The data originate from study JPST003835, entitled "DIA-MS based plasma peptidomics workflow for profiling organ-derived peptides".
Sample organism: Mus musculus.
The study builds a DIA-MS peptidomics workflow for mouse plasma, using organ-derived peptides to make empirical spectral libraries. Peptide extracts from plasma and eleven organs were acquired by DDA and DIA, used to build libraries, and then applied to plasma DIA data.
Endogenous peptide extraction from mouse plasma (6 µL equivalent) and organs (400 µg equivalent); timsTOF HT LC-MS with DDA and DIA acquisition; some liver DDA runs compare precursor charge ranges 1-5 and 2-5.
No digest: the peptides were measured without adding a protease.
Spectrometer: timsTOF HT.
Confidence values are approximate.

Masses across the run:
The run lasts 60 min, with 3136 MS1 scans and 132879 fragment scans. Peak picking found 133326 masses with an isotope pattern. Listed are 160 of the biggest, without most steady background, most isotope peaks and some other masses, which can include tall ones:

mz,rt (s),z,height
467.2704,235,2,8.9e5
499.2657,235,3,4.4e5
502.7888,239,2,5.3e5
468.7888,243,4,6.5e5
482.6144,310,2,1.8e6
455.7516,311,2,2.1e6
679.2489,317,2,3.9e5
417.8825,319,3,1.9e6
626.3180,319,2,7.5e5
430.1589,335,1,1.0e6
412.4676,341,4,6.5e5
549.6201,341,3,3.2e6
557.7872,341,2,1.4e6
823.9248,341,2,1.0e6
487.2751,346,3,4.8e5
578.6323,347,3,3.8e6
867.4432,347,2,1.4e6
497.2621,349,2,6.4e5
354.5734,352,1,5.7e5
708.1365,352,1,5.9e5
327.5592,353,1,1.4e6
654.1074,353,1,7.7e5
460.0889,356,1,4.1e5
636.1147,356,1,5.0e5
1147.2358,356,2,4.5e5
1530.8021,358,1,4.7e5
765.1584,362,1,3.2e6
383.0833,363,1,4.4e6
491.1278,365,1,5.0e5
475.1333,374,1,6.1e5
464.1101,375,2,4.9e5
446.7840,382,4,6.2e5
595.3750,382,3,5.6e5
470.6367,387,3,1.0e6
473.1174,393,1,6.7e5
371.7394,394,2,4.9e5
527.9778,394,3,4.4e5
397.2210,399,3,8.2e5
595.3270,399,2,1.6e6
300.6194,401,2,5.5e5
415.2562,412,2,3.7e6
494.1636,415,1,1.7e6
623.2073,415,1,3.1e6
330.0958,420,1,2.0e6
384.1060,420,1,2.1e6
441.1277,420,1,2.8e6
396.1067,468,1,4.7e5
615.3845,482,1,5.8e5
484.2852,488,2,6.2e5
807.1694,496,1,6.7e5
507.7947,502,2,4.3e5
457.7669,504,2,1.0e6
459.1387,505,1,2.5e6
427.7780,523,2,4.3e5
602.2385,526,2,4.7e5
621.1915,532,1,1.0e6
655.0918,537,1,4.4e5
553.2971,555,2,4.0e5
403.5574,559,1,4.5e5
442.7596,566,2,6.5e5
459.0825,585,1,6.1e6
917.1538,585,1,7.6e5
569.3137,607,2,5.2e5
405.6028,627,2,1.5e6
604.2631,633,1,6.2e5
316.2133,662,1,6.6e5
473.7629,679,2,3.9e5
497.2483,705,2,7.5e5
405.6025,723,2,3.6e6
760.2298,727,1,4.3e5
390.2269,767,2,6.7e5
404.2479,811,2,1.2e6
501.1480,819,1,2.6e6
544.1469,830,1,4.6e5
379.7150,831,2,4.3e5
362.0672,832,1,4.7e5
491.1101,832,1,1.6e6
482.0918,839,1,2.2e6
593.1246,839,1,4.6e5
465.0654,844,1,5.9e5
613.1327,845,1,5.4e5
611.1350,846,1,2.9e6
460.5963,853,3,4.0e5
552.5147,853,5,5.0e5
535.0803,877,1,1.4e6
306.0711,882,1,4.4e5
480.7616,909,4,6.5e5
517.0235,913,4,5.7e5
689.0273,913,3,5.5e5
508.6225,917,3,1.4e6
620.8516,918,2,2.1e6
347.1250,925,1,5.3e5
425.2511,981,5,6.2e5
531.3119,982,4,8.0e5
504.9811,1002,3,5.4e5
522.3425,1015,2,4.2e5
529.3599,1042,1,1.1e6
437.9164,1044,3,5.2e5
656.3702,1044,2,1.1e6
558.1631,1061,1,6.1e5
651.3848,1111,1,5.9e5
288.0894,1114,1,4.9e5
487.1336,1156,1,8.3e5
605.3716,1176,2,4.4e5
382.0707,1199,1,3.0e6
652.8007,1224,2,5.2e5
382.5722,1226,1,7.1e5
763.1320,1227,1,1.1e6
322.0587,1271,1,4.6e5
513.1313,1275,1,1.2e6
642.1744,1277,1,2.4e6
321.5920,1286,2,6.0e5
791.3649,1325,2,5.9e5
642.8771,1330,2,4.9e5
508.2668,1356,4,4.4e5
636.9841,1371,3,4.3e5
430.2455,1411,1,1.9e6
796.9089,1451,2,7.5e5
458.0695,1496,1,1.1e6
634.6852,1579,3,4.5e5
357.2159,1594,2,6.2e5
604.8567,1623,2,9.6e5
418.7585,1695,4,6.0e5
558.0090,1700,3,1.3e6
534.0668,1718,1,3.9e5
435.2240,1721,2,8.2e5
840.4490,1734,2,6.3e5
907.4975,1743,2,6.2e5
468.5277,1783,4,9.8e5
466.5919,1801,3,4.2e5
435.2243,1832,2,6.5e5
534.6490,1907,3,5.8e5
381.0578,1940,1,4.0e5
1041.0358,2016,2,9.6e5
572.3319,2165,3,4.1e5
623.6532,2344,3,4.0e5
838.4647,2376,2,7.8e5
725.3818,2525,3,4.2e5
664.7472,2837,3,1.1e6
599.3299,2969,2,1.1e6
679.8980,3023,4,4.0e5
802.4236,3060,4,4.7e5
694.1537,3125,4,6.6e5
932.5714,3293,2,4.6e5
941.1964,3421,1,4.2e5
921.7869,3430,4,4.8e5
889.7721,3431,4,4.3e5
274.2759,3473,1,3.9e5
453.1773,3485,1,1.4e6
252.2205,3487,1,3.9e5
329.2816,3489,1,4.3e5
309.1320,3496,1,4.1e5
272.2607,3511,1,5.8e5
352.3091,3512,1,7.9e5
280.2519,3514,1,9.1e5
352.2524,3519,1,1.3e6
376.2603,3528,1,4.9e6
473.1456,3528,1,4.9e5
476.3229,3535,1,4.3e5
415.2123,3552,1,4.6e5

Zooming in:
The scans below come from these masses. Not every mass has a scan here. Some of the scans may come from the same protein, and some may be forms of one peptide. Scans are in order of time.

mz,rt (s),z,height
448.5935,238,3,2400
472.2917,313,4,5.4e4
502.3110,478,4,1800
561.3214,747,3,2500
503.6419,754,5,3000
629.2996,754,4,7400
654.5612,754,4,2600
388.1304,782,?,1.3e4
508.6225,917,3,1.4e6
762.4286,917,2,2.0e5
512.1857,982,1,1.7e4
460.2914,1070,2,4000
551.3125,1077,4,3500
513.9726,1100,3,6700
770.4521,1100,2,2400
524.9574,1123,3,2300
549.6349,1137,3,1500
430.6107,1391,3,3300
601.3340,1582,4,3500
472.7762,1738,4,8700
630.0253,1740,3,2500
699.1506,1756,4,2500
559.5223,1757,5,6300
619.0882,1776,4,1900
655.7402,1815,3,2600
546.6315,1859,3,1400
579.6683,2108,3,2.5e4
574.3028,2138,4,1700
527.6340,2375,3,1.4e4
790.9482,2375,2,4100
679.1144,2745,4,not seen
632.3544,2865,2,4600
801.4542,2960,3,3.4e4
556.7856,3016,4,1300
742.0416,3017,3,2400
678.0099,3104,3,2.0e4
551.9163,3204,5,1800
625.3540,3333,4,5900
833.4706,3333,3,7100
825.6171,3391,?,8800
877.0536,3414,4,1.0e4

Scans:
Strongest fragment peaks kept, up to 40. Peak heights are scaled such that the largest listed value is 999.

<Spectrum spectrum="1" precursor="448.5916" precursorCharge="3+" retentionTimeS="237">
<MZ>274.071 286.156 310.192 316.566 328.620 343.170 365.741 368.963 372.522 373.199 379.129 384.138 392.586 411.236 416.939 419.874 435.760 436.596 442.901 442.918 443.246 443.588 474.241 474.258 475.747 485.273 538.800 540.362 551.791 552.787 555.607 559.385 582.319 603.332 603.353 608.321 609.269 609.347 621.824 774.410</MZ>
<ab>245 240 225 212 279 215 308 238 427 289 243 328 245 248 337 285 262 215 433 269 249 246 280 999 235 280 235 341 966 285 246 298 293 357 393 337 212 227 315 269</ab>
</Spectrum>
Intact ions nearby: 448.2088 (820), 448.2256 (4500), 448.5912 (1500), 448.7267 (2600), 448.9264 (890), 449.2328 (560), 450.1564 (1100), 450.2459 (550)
Shortlist:
- KLEAGDKKPETK [low, 40%]
Source protein: NADH dehydrogenase [ubiquinone] iron-sulfur protein 3, mitochondrial (Ndufs3, Q9DCT2), if the peptide is right
Explained peaks: 435.760 b8²⁺ | 442.918 precursor-NH3³⁺ | 443.246 y8-NH3²⁺ | 474.258 y4 | 551.791 y10²⁺ | 608.321 y11²⁺

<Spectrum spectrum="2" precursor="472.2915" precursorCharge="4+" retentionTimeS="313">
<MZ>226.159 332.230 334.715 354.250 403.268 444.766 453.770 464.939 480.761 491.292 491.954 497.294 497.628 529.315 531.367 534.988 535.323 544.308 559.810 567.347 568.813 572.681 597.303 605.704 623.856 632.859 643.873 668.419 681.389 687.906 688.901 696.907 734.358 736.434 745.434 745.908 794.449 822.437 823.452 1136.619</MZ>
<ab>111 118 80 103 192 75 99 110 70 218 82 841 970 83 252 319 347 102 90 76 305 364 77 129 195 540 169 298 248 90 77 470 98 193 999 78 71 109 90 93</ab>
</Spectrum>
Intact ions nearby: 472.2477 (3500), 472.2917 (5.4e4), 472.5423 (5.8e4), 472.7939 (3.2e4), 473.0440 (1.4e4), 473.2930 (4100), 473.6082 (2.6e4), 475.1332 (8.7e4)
Shortlist:
- AVLLPKKTETHHKAKGK [high, 99%]
Source protein: Histone H2A type 1-K (H2ac15, Q8CGP7)
Explained peaks: 332.230 y3 | 334.715 y6²⁺ | 354.250 int PKK | 403.268 y4 | 444.766 y8-H2O²⁺ | 453.770 y8²⁺ | 464.939 y12³⁺ | 497.294 y13³⁺ | 497.628 y13³⁺ 13C | 531.367 y5 | 534.988 y14³⁺ | 535.323 y14³⁺ 13C | 559.810 y10-H2O²⁺ | 568.813 y10²⁺ | 572.681 y15³⁺ | 605.704 y16³⁺ | 623.856 y11-H2O²⁺ | 632.859 y11²⁺ | 668.419 y6 | 687.906 y12-H2O²⁺ | 696.907 y12²⁺ | 736.434 y13-H2O²⁺ | 745.434 y13²⁺ | 1136.619 y10

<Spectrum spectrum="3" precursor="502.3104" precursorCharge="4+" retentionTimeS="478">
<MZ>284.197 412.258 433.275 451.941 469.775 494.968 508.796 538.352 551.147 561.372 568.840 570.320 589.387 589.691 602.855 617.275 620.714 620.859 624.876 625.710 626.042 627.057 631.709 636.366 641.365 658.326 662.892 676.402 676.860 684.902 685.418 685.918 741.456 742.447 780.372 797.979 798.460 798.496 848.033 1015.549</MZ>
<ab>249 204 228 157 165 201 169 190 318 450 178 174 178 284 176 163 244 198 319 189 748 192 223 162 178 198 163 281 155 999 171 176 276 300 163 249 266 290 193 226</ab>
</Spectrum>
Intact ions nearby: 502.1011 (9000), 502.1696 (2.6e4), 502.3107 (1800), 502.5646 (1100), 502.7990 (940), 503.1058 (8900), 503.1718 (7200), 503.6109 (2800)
Shortlist:
- IQAVLLPKKTESHKAKSK [high, 99%]
Source protein: Histone H2A type 2-C (H2ac20, Q64523)
Explained peaks: 284.197 int AVL | 412.258 b4 | 433.275 y4 | 538.352 b10-NH3²⁺ | 561.372 y5 | 620.714 b17³⁺ | 631.709 y17³⁺ | 636.366 y11²⁺ | 684.902 y12²⁺ | 741.456 y13²⁺ | 797.979 y14²⁺ | 1015.549 y9

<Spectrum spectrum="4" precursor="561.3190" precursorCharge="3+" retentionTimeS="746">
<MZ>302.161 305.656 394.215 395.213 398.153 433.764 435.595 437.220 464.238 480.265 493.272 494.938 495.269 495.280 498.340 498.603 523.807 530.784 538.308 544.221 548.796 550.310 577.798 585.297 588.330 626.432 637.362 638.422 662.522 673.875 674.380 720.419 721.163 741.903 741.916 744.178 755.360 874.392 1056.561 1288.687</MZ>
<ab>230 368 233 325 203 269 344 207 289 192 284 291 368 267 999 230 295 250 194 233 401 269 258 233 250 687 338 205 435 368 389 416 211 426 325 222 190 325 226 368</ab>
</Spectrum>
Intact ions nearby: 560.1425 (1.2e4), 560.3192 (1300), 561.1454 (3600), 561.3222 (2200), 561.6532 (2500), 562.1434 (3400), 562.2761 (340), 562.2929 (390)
Shortlist:
- AKHGIEYQEKPLLR [high, 99%]
Source protein: Acyl-CoA 6-desaturase (Fads2, Q9Z0R9)
Explained peaks: 394.215 b4 | 433.764 y7-NH3²⁺ | 464.238 b8²⁺ | 494.938 y12³⁺ | 495.269 y12³⁺ 13C | 498.340 y4 | 523.807 y8²⁺ | 588.330 y9²⁺ | 626.432 y5 | 741.903 y12²⁺

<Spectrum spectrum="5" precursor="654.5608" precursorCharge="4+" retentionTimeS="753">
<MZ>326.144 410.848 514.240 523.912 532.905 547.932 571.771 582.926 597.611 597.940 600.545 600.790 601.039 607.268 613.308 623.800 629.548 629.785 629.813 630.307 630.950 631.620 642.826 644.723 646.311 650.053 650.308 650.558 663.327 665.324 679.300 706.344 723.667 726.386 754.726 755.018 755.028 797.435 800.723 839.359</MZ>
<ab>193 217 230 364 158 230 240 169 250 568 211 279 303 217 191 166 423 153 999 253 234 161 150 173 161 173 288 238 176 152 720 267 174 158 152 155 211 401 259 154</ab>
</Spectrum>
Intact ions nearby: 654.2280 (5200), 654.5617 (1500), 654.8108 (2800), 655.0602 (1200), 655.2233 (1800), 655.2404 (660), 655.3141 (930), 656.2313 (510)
Shortlist:
- TDHFQYSRQGHPNSYALSRHDV [low, 60%]
Source protein: Solute carrier family 35 member E1 (Slc35e1, Q8CD26), if the peptide is right
Explained peaks: 326.144 a3 | 600.545 y20⁴⁺ | 600.790 y20⁴⁺ 13C | 601.039 y20⁴⁺ 13C2 | 613.308 y5 | 629.813 y11²⁺ | 650.053 precursor-H2O⁴⁺ | 650.308 precursor-NH3⁴⁺ | 650.558 precursor-NH3⁴⁺ 13C | 679.300 b11²⁺ | 726.386 y6 | 797.435 y7

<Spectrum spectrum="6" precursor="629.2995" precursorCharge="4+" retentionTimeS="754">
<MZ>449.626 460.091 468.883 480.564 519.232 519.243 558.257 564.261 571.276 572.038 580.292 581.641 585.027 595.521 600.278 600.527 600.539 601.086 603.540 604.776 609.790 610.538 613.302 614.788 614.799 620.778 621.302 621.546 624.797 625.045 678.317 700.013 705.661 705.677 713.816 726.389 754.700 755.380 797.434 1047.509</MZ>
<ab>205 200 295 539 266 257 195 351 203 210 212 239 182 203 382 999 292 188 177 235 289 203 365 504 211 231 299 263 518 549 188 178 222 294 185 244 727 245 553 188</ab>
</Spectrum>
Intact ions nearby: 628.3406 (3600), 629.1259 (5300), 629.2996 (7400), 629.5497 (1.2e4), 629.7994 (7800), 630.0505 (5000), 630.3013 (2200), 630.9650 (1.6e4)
Shortlist:
- DHFQYSRQGHPNSYALSRHDV [fairly high, 90%]
Source protein: Solute carrier family 35 member E1 (Slc35e1, Q8CD26)
Explained peaks: 600.539 y20⁴⁺ | 613.302 y5 | 621.302 y11-NH3²⁺ | 624.797 precursor-H2O⁴⁺ | 625.045 precursor-NH3⁴⁺ | 705.677 y18³⁺ | 726.389 y6 | 754.700 y19³⁺ | 797.434 y7 | 1047.509 y9

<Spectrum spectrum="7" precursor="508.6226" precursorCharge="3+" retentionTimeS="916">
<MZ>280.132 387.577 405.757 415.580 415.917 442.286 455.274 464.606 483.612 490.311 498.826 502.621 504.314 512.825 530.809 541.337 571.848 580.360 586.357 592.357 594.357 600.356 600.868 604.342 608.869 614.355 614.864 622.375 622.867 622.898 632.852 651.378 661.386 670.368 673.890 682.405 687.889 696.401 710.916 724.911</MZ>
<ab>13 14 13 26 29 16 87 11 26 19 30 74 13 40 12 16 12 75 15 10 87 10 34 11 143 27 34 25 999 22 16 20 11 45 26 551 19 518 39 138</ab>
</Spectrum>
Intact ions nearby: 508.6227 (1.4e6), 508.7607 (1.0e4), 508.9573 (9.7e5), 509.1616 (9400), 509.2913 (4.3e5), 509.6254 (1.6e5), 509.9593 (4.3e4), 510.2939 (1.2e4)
Shortlist:
- ALKRQGRTLYGFGG [high, 99%]
Source protein: Histone H4 (H4c1, P62806)
Explained peaks: 280.132 y3 | 405.757 b7²⁺ | 502.621 precursor-H2O³⁺ | 504.314 b9-NH3²⁺ | 512.825 b9²⁺ | 580.360 b5-NH3 | 594.357 b10²⁺ | 614.355 b11-NH3²⁺ | 622.867 b11²⁺ | 670.368 y12²⁺ | 687.889 b12-NH3²⁺ | 696.401 b12²⁺ | 724.911 b13²⁺

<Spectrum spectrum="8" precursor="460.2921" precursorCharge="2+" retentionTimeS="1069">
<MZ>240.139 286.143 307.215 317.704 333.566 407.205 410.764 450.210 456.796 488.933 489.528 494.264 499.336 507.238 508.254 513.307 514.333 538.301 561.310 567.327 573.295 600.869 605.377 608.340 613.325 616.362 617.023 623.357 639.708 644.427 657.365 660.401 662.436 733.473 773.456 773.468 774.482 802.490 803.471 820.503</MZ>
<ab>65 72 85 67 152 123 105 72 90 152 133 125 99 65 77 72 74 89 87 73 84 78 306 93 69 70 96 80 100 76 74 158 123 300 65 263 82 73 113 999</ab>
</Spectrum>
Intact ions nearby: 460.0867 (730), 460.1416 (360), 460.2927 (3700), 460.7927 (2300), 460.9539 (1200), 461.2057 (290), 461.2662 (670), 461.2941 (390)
Shortlist:
- VSAVRFLK [high, 99%]
Source protein: Carnitine O-palmitoyltransferase 2, mitochondrial (Cpt2, P52825)
Explained peaks: 662.436 y5 | 733.473 y6 | 773.468 b7 | 802.490 y7-H2O | 803.471 y7-NH3 | 820.503 y7

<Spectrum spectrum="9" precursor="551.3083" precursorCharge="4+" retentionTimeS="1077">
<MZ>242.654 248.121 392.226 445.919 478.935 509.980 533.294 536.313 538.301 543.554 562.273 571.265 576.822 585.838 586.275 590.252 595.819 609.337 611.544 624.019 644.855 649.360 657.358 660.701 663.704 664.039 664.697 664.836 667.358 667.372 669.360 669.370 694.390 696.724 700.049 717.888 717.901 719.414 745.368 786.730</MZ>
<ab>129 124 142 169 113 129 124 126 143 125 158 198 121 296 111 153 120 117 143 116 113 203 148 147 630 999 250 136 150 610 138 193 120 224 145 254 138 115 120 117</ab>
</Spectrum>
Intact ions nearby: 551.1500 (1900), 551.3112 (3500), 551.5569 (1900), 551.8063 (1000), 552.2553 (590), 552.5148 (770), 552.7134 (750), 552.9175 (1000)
Shortlist:
- NVIRDAVTYTEHAKRKTVT [fairly high, 90%]
Source protein: Histone H4 (H4c1, P62806)
Explained peaks: 478.935 y12³⁺ | 576.822 y10-H2O²⁺ | 585.838 y10²⁺ | 663.704 y17³⁺ | 664.039 y17³⁺ 13C | 667.358 y11²⁺ | 669.370 b6 | 696.724 y18³⁺ | 717.888 y12²⁺

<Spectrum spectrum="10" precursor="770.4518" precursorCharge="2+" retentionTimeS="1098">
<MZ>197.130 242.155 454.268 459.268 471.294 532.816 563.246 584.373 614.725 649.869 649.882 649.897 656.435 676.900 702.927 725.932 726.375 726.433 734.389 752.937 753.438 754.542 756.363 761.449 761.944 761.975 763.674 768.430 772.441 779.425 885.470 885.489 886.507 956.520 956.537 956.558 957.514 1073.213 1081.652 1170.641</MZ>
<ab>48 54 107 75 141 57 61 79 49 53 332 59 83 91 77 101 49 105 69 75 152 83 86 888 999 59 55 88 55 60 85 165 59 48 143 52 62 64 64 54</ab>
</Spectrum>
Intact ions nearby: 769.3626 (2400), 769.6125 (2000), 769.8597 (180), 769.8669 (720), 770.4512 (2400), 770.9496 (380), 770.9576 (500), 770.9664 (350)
Shortlist:
- QLKTLAGQQIRNVA [high, 99%]
Source protein: Aldehyde oxidase 3 (Aox3, G3X982)
Explained peaks: 454.268 b4-NH3 | 459.268 y4 | 471.294 b4 | 532.816 b10-NH3²⁺ | 584.373 b5 | 649.882 y12²⁺ | 725.932 b13²⁺ | 726.433 b13²⁺ 13C | 761.449 precursor-H2O²⁺ | 761.944 precursor-NH3²⁺ | 885.489 y8 | 956.520 y9 | 1081.652 b10 | 1170.641 y11

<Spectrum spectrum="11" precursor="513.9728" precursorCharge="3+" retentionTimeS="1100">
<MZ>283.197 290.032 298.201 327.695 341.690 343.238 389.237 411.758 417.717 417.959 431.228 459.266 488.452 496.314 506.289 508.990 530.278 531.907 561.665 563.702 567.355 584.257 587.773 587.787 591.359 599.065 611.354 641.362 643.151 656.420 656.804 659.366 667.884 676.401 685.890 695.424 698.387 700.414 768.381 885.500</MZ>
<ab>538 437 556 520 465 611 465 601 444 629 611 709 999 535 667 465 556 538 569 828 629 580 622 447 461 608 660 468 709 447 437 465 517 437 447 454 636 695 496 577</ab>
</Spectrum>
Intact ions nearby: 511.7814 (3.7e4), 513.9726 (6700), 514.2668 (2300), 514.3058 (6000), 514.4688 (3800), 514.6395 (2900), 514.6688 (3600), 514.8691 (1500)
Shortlist:
- QLKTLAGQQIRNVA [fairly high, 90%]
Source protein: Aldehyde oxidase 3 (Aox3, G3X982)
Explained peaks: 459.266 y4 | 567.355 b5-NH3 | 641.362 y12-NH3²⁺ | 667.884 b12-NH3²⁺ | 676.401 b12²⁺ | 700.414 y6 | 885.500 y8

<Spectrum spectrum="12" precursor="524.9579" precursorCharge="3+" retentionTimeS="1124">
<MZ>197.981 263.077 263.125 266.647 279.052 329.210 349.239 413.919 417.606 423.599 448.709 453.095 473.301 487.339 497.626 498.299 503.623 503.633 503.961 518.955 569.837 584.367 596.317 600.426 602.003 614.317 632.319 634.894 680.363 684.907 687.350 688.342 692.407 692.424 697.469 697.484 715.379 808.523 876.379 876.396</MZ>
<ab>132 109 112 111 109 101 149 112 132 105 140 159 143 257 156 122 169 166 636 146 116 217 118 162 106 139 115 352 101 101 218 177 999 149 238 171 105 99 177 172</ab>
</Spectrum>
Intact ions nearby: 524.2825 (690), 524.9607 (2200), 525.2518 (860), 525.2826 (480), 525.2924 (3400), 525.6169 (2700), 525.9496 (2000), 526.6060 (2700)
Shortlist:
- [+42.0106]-M[+15.9949]DTSRVQPIKLAR [high, 99%]
Source protein: Small ribosomal subunit protein eS28 (Rps28, P62858)
Explained peaks: 349.239 y6²⁺ | 423.599 y11³⁺ | 487.339 y4 | 503.623 precursor-CH4SO³⁺ | 518.955 precursor-H2O³⁺ | 584.367 y10²⁺ | 600.426 y5 | 634.894 y11²⁺ | 692.407 y12²⁺ | 697.469 y6 | 876.396 b7

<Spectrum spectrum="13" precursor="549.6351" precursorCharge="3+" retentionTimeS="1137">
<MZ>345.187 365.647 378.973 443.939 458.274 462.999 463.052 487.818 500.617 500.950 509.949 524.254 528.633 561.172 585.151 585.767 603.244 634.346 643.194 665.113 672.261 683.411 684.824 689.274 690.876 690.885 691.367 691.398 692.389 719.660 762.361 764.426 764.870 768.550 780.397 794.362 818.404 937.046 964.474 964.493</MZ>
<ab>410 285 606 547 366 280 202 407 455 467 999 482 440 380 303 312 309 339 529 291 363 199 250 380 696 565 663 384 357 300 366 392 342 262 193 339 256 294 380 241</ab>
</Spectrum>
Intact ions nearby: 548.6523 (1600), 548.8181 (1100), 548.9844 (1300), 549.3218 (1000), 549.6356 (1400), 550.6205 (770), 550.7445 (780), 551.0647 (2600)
Shortlist:
- STRIPKPSRDELFT [high, 99%]
Source protein: Carnitine O-palmitoyltransferase 2, mitochondrial (Cpt2, P52825)
Explained peaks: 345.187 b3 | 458.274 b4 | 634.346 b11²⁺ | 683.411 b6 | 690.885 b12²⁺ | 764.426 b13²⁺ | 780.397 y6 | 964.474 y8

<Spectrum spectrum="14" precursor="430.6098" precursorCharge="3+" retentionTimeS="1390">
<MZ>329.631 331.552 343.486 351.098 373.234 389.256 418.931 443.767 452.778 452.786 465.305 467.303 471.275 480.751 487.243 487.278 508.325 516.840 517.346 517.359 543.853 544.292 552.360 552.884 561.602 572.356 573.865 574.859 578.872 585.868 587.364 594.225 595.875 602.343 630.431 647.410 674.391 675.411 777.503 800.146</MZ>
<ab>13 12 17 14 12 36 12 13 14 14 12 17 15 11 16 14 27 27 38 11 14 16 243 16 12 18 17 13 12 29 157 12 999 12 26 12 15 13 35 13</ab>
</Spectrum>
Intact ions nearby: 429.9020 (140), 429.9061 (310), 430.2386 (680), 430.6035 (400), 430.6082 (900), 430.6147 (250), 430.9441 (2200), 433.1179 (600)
Shortlist:
- VSAVRFLKTLR [high, 99%]
Source protein: Carnitine O-palmitoyltransferase 2, mitochondrial (Cpt2, P52825)
Explained peaks: 389.256 y3 | 467.303 y7²⁺ | 508.325 y8-NH3²⁺ | 516.840 y8²⁺ | 517.346 y4 | 543.853 y9-NH3²⁺ | 552.360 y9²⁺ | 587.364 y10-NH3²⁺ | 595.875 y10²⁺ | 630.431 y5 | 777.503 y6

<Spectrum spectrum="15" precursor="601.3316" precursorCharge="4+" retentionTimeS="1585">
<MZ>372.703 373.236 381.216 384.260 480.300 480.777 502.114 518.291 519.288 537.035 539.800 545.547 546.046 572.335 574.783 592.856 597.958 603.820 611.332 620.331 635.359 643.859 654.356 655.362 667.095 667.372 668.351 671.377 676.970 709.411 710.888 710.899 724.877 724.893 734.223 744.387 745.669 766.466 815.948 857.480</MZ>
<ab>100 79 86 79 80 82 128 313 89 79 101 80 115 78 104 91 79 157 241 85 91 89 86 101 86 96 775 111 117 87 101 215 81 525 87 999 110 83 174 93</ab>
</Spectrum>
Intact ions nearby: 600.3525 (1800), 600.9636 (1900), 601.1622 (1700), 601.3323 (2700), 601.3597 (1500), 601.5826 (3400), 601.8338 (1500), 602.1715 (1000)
Shortlist:
- ALRQRPPTDWNLPLPQEKDK [fairly high, 90%]
Source protein: Synaptic plasticity regulator PANTS (Q3U595)
Explained peaks: 372.703 y6²⁺ | 518.291 b9²⁺ | 519.288 y4 | 611.332 b10²⁺ | 668.351 b11²⁺ | 724.893 b12²⁺ | 744.387 y6 | 857.480 y7

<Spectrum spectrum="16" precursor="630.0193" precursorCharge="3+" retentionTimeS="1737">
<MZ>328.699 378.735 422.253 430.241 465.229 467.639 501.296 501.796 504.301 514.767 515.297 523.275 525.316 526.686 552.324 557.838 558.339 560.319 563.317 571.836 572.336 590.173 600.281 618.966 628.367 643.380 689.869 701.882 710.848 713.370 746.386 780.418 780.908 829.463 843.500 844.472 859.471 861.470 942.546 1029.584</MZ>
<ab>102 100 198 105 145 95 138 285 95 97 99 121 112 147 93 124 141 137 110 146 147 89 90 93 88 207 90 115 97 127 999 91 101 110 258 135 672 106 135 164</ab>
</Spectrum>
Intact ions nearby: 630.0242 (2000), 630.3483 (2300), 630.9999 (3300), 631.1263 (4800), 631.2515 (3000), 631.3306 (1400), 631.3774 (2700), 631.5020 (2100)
Shortlist:
- SLKKSGELWLDAYLHK [fairly high, 90%]
Source protein: Acyl-CoA 6-desaturase (Fads2, Q9Z0R9)
Explained peaks: 422.253 b8²⁺ | 430.241 y7²⁺ | 514.767 y8-NH3²⁺ | 515.297 b9²⁺ | 523.275 y8²⁺ | 560.319 y4 | 563.317 b10-NH3²⁺ | 571.836 b10²⁺ | 572.336 b10²⁺ 13C | 746.386 y6 | 780.418 y13²⁺ | 843.500 b8 | 844.472 y14²⁺ | 859.471 y7 | 1029.584 b9

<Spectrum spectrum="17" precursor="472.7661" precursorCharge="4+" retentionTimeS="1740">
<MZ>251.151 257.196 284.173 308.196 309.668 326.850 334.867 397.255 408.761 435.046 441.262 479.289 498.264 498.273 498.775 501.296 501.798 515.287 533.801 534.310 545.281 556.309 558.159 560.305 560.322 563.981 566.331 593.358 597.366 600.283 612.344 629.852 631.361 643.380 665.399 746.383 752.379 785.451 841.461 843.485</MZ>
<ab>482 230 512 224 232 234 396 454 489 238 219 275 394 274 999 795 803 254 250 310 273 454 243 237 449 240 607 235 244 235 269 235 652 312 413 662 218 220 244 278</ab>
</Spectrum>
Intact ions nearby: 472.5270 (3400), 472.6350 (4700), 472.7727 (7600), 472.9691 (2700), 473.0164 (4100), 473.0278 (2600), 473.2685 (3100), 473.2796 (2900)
Same neutral mass as scan 16, in a different charge state and at about the same time. The peaks in common include scan 16's b8, b9²⁺, y4 and y6.
Shortlist:
- SLKKSGELWLDAYLHK [fairly high, 90%]
Source protein: Acyl-CoA 6-desaturase (Fads2, Q9Z0R9)
Explained peaks: 284.173 y2 | 397.255 y3 | 515.287 b9²⁺ | 560.322 y4 | 631.361 y5 | 746.383 y6 | 841.461 y7-H2O | 843.485 b8

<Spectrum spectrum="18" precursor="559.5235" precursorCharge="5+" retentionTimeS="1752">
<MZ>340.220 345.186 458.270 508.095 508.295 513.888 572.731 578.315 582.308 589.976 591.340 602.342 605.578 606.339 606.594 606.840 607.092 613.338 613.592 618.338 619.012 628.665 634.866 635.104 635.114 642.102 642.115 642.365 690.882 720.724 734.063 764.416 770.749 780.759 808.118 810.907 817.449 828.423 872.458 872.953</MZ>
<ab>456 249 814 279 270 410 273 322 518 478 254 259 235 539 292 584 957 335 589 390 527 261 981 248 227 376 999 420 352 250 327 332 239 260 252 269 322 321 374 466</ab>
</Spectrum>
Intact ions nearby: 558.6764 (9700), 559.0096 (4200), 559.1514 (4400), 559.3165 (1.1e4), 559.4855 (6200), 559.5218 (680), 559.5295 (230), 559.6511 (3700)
Relative to scan 13, this peptide measures about 1146.70 Da heavier. Shared peaks include that scan's b3, b4, b12²⁺ and b13²⁺.
Shortlist:
- STRIPKPSRDELFTDTKARHLLVL [fairly high, 90%]
Source protein: Carnitine O-palmitoyltransferase 2, mitochondrial (Cpt2, P52825)
Explained peaks: 345.186 b3 | 458.270 b4 | 690.882 b12²⁺ | 734.063 b19³⁺ | 764.416 b13²⁺ | 817.449 b21³⁺ | 872.458 b15²⁺ | 872.953 b15²⁺ 13C

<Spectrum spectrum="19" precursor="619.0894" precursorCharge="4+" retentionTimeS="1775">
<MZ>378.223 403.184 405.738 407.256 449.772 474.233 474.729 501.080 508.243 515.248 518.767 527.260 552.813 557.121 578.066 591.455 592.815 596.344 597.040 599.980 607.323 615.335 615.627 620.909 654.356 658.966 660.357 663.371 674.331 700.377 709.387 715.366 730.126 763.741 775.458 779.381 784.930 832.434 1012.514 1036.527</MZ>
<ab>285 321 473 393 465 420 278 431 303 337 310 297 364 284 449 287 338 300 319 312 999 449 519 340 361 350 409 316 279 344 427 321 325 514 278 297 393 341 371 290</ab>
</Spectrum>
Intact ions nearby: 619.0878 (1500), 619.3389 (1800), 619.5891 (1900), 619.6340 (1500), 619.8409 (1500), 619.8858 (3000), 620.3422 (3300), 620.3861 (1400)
Shortlist:
- ALQQEHKAEIITVSDGRGVKFF [low, 60%]
Source protein: Vacuolar protein-sorting-associated protein 25 (Vps25, Q9CQ80), if the peptide is right
Explained peaks: 405.738 y7²⁺ | 654.356 y12-H2O²⁺ | 663.371 y12²⁺ | 763.741 y20³⁺ | 832.434 b15²⁺ | 1012.514 y9

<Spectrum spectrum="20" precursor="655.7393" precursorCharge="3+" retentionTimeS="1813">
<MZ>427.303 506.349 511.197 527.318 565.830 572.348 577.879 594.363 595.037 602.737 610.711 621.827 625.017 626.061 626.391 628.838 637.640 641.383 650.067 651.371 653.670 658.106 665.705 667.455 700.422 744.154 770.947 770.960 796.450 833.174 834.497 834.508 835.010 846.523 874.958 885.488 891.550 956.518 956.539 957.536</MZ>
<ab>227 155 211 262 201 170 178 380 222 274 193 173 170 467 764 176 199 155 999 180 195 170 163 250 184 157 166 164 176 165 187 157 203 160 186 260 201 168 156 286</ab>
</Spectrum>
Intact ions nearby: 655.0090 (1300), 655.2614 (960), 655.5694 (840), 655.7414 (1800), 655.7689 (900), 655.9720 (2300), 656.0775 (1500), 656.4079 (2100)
Shortlist:
- ALLKQLKTLAGQQIRNVA [fairly high, 90%]
Source protein: Aldehyde oxidase 3 (Aox3, G3X982)
Explained peaks: 572.348 y5 | 594.363 y16³⁺ | 650.067 precursor-NH3³⁺ | 667.455 b6 | 700.422 y6 | 834.497 y15²⁺ | 885.488 y8 | 956.518 y9

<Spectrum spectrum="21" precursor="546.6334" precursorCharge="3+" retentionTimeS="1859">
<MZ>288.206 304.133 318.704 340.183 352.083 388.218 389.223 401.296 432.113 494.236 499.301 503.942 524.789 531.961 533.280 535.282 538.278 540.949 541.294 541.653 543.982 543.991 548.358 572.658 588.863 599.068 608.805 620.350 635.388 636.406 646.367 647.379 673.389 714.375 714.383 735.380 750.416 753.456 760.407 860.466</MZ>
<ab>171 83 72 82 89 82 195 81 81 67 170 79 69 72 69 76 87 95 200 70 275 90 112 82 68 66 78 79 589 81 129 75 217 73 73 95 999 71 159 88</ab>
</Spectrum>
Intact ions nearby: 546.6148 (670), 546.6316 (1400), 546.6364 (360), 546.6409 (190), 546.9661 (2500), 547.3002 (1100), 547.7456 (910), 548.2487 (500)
Shortlist:
- LGRTAFNQDSFLLR [high, 99%]
Source protein: UDP-glucuronosyltransferase 1A1 (Ugt1a1, Q63886)
Explained peaks: 288.206 y2 | 499.301 b5 | 540.949 precursor-NH3³⁺ | 548.358 y4 | 635.388 y5 | 646.367 b6 | 750.416 y6 | 760.407 b7 | 860.466 y7-H2O

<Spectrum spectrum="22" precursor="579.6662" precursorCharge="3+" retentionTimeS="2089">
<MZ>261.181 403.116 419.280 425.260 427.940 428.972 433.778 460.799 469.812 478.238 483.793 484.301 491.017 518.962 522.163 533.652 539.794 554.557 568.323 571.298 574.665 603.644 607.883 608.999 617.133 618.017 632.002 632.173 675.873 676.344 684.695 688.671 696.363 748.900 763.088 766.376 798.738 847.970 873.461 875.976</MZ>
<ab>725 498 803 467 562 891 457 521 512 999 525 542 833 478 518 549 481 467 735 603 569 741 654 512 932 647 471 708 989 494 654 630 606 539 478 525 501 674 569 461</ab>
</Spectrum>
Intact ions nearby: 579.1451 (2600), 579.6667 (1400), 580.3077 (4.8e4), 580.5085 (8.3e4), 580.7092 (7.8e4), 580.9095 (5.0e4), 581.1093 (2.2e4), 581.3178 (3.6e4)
Shortlist:
- RVPKWVVTLYNSKF [low, 45%]
- AVRAKRADLRRSGSHG [very low, 10%]
The evidence is split between these peptides.
Source protein: Dehydrogenase/reductase SDR family member 1 (Dhrs1, Q99L04), if the peptide is right
Explained peaks under the best match: 478.238 y4-NH3 | 483.793 b8²⁺

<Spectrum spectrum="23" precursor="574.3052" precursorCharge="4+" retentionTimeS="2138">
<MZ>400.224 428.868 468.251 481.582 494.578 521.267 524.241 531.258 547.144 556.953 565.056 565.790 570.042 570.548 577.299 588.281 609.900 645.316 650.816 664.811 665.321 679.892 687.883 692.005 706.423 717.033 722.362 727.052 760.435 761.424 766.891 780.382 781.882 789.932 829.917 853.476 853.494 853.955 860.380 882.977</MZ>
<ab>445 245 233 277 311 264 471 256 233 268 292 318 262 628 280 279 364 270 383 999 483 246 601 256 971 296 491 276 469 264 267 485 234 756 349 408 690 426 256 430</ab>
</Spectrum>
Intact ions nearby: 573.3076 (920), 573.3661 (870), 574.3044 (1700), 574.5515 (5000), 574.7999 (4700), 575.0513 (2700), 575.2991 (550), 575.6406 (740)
Shortlist:
- KEAAMGQGFDRHLFALRYLA [fairly high, 90%]
Source protein: Carnitine O-palmitoyltransferase 2, mitochondrial (Cpt2, P52825)
Explained peaks: 400.224 b4 | 531.258 b5 | 570.042 precursor-NH3⁴⁺ | 588.281 b6 | 664.811 b12²⁺ | 687.883 y11²⁺ | 706.423 y6 | 761.424 y12²⁺ | 789.932 y13²⁺ | 853.494 y7 | 853.955 y14²⁺

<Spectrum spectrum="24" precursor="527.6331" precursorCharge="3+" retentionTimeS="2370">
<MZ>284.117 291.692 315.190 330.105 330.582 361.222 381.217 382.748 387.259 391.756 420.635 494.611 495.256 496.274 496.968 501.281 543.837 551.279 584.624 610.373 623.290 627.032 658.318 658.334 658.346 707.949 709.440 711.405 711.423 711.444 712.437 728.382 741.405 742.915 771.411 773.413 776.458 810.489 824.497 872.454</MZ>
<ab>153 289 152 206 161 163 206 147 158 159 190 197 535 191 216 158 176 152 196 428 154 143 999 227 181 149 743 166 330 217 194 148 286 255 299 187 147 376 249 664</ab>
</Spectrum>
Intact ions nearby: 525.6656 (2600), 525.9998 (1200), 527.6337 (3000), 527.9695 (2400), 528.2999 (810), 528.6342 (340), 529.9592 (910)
Shortlist:
- VPKWVVTLYNSKF [high, 99%]
Source protein: Dehydrogenase/reductase SDR family member 1 (Dhrs1, Q99L04)
Explained peaks: 381.217 y3 | 494.611 y12³⁺ | 495.256 y4 | 610.373 b5 | 658.318 y5 | 709.440 b6 | 711.423 int PKWVVT | 741.405 y12²⁺ | 771.411 y6 | 810.489 b7 | 872.454 y7

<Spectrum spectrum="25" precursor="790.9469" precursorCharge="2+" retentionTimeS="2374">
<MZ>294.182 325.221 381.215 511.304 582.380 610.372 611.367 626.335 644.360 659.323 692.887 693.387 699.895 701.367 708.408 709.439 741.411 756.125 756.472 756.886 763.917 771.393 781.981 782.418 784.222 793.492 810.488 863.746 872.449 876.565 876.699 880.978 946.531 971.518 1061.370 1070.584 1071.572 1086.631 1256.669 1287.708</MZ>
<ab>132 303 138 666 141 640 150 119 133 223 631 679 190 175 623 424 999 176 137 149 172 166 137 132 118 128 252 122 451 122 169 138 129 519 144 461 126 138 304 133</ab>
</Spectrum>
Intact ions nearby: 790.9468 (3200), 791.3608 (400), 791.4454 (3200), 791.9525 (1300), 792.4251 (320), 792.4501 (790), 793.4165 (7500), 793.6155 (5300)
The same neutral mass as scan 24, at another charge and at about the same time. Shared peaks include that scan's b5, b6, b7, y3, y6, y7 and y12²⁺.
Shortlist:
- VPKWVVTLYNSKF [high, 99%]
Source protein: Dehydrogenase/reductase SDR family member 1 (Dhrs1, Q99L04)
Explained peaks: 294.182 y2 | 325.221 b3 | 381.215 y3 | 511.304 b4 | 582.380 a5 | 610.372 b5 | 644.360 b11²⁺ | 692.887 y11²⁺ | 693.387 y11²⁺ 13C | 699.895 b12-NH3²⁺ | 708.408 b12²⁺ | 709.439 b6 | 741.411 y12²⁺ | 771.393 y6 | 810.488 b7 | 872.449 y7 | 971.518 y8 | 1070.584 y9 | 1086.631 b9 | 1256.669 y10 | 1287.708 b11

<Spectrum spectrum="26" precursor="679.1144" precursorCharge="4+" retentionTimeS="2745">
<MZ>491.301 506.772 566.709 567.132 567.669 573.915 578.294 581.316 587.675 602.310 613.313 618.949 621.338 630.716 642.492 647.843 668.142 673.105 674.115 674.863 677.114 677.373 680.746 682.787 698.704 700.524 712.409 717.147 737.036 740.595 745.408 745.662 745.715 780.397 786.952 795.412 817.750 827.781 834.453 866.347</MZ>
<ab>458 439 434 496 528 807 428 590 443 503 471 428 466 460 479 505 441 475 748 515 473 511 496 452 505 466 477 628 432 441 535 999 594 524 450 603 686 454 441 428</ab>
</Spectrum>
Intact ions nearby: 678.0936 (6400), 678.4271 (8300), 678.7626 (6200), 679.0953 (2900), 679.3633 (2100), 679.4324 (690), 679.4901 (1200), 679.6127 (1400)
Shortlist: no peptide assigned

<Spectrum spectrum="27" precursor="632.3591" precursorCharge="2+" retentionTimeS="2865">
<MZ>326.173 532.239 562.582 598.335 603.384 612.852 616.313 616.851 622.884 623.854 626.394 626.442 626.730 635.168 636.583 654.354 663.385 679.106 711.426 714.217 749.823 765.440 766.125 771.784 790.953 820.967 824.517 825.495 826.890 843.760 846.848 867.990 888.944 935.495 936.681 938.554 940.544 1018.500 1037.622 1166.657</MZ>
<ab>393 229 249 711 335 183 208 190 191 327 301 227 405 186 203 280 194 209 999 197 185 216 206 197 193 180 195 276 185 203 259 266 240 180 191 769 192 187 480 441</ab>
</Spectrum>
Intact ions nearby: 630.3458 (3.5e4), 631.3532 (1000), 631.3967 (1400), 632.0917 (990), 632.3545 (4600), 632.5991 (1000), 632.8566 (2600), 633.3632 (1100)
Shortlist:
- PEVNLLFYLR [high, 99%]
Source protein: Aldehyde oxidase 3 (Aox3, G3X982)
Explained peaks: 326.173 b3 | 598.335 y4 | 623.854 precursor-NH3²⁺ | 711.426 y5 | 824.517 y6 | 938.554 y7 | 1037.622 y8 | 1166.657 y9

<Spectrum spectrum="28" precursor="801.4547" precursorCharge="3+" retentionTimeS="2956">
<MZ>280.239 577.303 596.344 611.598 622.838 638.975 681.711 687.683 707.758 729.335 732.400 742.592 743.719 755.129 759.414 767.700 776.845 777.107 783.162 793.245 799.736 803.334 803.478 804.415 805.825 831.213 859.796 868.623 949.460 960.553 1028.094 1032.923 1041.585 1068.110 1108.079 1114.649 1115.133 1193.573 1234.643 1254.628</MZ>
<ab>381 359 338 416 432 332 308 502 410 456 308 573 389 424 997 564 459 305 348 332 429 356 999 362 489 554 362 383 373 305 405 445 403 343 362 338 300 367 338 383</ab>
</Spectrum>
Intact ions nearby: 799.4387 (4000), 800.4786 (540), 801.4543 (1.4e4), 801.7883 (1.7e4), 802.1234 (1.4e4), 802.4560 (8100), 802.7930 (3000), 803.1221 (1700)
Shortlist:
- [+42.0106]-ARNVLYPLYQLGGPQLRVFR [low, 60%]
Source protein: Large ribosomal subunit protein uL23m (Mrpl23, O35972), if the peptide is right
Explained peaks: 596.344 b5 | 759.414 b6 | 960.553 y16²⁺

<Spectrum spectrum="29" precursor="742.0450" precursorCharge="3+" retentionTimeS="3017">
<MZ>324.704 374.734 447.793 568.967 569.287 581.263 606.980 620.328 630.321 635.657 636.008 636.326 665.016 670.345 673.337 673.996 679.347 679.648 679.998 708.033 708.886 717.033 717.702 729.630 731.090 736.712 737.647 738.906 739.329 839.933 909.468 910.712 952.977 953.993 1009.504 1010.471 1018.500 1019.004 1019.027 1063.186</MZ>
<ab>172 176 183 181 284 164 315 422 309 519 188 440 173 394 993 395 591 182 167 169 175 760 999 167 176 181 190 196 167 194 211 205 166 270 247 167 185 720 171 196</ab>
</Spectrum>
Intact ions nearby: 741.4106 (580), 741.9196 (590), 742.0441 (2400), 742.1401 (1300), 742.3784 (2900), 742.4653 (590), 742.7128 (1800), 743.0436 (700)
Shortlist:
- HAGRLLVFPMDGSHWLSMLG [fairly high, 90%]
Source protein: UDP-glucuronosyltransferase 1A1 (Ugt1a1, Q63886)
Explained peaks: 324.704 b6²⁺ | 739.329 y13²⁺ | 909.468 b16²⁺ | 952.977 b17²⁺ | 1009.504 b18-H2O²⁺ | 1018.500 b18²⁺

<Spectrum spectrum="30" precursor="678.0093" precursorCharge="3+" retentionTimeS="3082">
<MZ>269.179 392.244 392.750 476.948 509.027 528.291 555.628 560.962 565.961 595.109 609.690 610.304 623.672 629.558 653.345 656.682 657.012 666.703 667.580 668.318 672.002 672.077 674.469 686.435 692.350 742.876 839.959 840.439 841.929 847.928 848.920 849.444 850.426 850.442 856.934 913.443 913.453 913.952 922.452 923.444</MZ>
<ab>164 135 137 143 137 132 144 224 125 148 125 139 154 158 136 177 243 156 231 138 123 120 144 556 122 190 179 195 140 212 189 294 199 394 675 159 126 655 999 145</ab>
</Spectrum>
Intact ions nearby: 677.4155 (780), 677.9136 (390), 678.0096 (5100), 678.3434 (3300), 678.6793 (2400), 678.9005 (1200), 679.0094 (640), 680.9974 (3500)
Shortlist:
- GRLLVFPM[+15.9949]DGSHWLSMLG [low, 55%]
Source protein: UDP-glucuronosyltransferase 1A1 (Ugt1a1, Q63886), if the peptide is right
Explained peaks: 392.244 b7²⁺ | 672.002 precursor-H2O³⁺ | 686.435 b6 | 847.928 b15-H2O²⁺ | 856.934 b15²⁺ | 913.443 b16-H2O²⁺ | 913.952 b16-NH3²⁺ | 922.452 b16²⁺

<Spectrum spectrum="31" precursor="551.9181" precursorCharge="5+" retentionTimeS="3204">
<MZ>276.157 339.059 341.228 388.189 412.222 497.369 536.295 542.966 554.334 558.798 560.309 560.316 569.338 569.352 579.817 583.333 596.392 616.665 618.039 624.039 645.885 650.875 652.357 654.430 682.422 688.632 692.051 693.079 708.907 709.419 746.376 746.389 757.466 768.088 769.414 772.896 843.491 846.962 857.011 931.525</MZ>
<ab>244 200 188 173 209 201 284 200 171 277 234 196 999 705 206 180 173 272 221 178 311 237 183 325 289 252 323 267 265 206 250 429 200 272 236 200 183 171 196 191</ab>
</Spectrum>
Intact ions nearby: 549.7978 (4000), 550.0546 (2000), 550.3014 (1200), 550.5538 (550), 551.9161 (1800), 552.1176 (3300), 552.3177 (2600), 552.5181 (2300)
Shortlist:
- RALIDIVSSLKKSGELWLDAYLHK [fairly high, 90%]
Source protein: Acyl-CoA 6-desaturase (Fads2, Q9Z0R9)
Explained peaks: 341.228 b3 | 560.316 y4 | 569.338 b5 | 579.817 y9²⁺ | 654.430 a6 | 682.422 b6 | 692.051 y18³⁺ | 746.389 y6 | 768.088 y20³⁺

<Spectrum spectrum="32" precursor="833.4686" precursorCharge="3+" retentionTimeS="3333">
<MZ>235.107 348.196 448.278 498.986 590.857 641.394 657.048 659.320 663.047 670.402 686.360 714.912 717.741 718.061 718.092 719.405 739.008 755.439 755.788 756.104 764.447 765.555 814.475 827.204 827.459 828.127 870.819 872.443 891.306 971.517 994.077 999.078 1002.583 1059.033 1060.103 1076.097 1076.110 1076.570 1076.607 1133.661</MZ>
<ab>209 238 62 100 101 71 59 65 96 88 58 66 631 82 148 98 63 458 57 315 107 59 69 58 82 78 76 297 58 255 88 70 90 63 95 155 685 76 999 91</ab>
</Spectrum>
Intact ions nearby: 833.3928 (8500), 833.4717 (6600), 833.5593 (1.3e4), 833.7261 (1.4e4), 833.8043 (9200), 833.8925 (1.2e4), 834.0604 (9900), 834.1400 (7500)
Shortlist:
- SFLPGFLRVPKWVVTLYNSKF [fairly high, 90%]
Source protein: Dehydrogenase/reductase SDR family member 1 (Dhrs1, Q99L04)
Explained peaks: 235.107 b2 | 348.196 b3 | 670.402 int PGFLRV | 714.912 b12²⁺ | 717.741 y18³⁺ | 755.439 b13-H2O²⁺ | 764.447 b13²⁺ | 827.459 precursor-H2O³⁺ | 872.443 y7 | 971.517 y8 | 994.077 b17-NH3²⁺ | 999.078 y16²⁺ | 1002.583 b17²⁺ | 1076.110 y18²⁺ | 1076.607 y18²⁺ 13C

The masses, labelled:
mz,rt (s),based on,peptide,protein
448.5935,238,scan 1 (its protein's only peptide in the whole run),KLEAGDKKPETK (only a guess),"Ndufs3, if the peptide is right (rests on one peptide)"
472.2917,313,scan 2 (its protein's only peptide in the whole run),AVLLPKKTETHHKAKGK,H2ac15 (rests on one peptide)
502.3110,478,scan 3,IQAVLLPKKTESHKAKSK,H2ac20
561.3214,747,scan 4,AKHGIEYQEKPLLR,Fads2
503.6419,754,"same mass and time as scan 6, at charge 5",DHFQYSRQGHPNSYALSRHDV,Slc35e1
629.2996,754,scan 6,DHFQYSRQGHPNSYALSRHDV,Slc35e1
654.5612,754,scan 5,TDHFQYSRQGHPNSYALSRHDV (uncertain),"Slc35e1, if the peptide is right"
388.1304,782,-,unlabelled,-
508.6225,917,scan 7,ALKRQGRTLYGFGG,H4c1
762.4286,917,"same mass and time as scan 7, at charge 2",ALKRQGRTLYGFGG,H4c1
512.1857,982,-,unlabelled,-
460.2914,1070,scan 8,VSAVRFLK,Cpt2
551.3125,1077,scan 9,NVIRDAVTYTEHAKRKTVT,H4c1
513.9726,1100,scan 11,QLKTLAGQQIRNVA,Aox3
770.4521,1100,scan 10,QLKTLAGQQIRNVA,Aox3
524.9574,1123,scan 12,[+42.0106]-M[+15.9949]DTSRVQPIKLAR,Rps28
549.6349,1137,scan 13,STRIPKPSRDELFT,Cpt2
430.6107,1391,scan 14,VSAVRFLKTLR,Cpt2
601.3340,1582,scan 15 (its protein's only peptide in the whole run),ALRQRPPTDWNLPLPQEKDK,Synaptic plasticity regulator PANTS (Q3U595) (rests on one peptide)
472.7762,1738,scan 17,SLKKSGELWLDAYLHK,Fads2
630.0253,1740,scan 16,SLKKSGELWLDAYLHK,Fads2
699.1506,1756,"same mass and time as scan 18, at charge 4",STRIPKPSRDELFTDTKARHLLVL,Cpt2
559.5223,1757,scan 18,STRIPKPSRDELFTDTKARHLLVL,Cpt2
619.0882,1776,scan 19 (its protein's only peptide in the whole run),ALQQEHKAEIITVSDGRGVKFF (uncertain),"Vps25, if the peptide is right (rests on one peptide)"
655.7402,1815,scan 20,ALLKQLKTLAGQQIRNVA,Aox3
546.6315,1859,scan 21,LGRTAFNQDSFLLR,Ugt1a1
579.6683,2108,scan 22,RVPKWVVTLYNSKF (only a guess),"Dhrs1, if the peptide is right"
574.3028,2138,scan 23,KEAAMGQGFDRHLFALRYLA,Cpt2
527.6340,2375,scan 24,VPKWVVTLYNSKF,Dhrs1
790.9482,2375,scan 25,VPKWVVTLYNSKF,Dhrs1
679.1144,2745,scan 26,unlabelled,-
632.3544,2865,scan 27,PEVNLLFYLR,Aox3
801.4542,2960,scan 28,[+42.0106]-ARNVLYPLYQLGGPQLRVFR (uncertain),"Mrpl23, if the peptide is right"
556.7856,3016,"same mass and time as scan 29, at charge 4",HAGRLLVFPMDGSHWLSMLG,Ugt1a1
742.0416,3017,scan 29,HAGRLLVFPMDGSHWLSMLG,Ugt1a1
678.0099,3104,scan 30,GRLLVFPM[+15.9949]DGSHWLSMLG (uncertain),"Ugt1a1, if the peptide is right"
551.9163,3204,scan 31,RALIDIVSSLKKSGELWLDAYLHK,Fads2
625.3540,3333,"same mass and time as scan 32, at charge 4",SFLPGFLRVPKWVVTLYNSKF,Dhrs1
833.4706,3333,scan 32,SFLPGFLRVPKWVVTLYNSKF,Dhrs1
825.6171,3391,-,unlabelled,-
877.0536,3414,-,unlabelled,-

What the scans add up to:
- Scans 4, 16, 17 and 31: 3 peptides of Acyl-CoA 6-desaturase (Fads2, Q9Z0R9). These scans cover residues 408-444 of its 444 residues.
- Scans 7 and 9: 2 peptides of Histone H4 (H4c1, P62806). These scans cover residues 65-83 and 90-103 of its 103 residues.
- Scans 8, 13, 14, 18 and 23: 5 peptides of Carnitine O-palmitoyltransferase 2, mitochondrial (Cpt2, P52825). These scans cover residues 157-167, 223-246 and 544-563 of its 658 residues.
- Scans 10, 11, 20 and 27: 3 peptides of Aldehyde oxidase 3 (Aox3, G3X982). These scans cover residues 26-35 and 336-353 of its 1335 residues.
- Scans 21 and 29: 2 peptides of UDP-glucuronosyltransferase 1A1 (Ugt1a1, Q63886). These scans cover residues 28-47 and 97-110 of its 535 residues. Scan 30 may belong here too.
- Scans 24, 25 and 32: 2 peptides of Dehydrogenase/reductase SDR family member 1 (Dhrs1, Q99L04). These scans cover residues 293-313 of its 313 residues. Scan 22 may belong here too.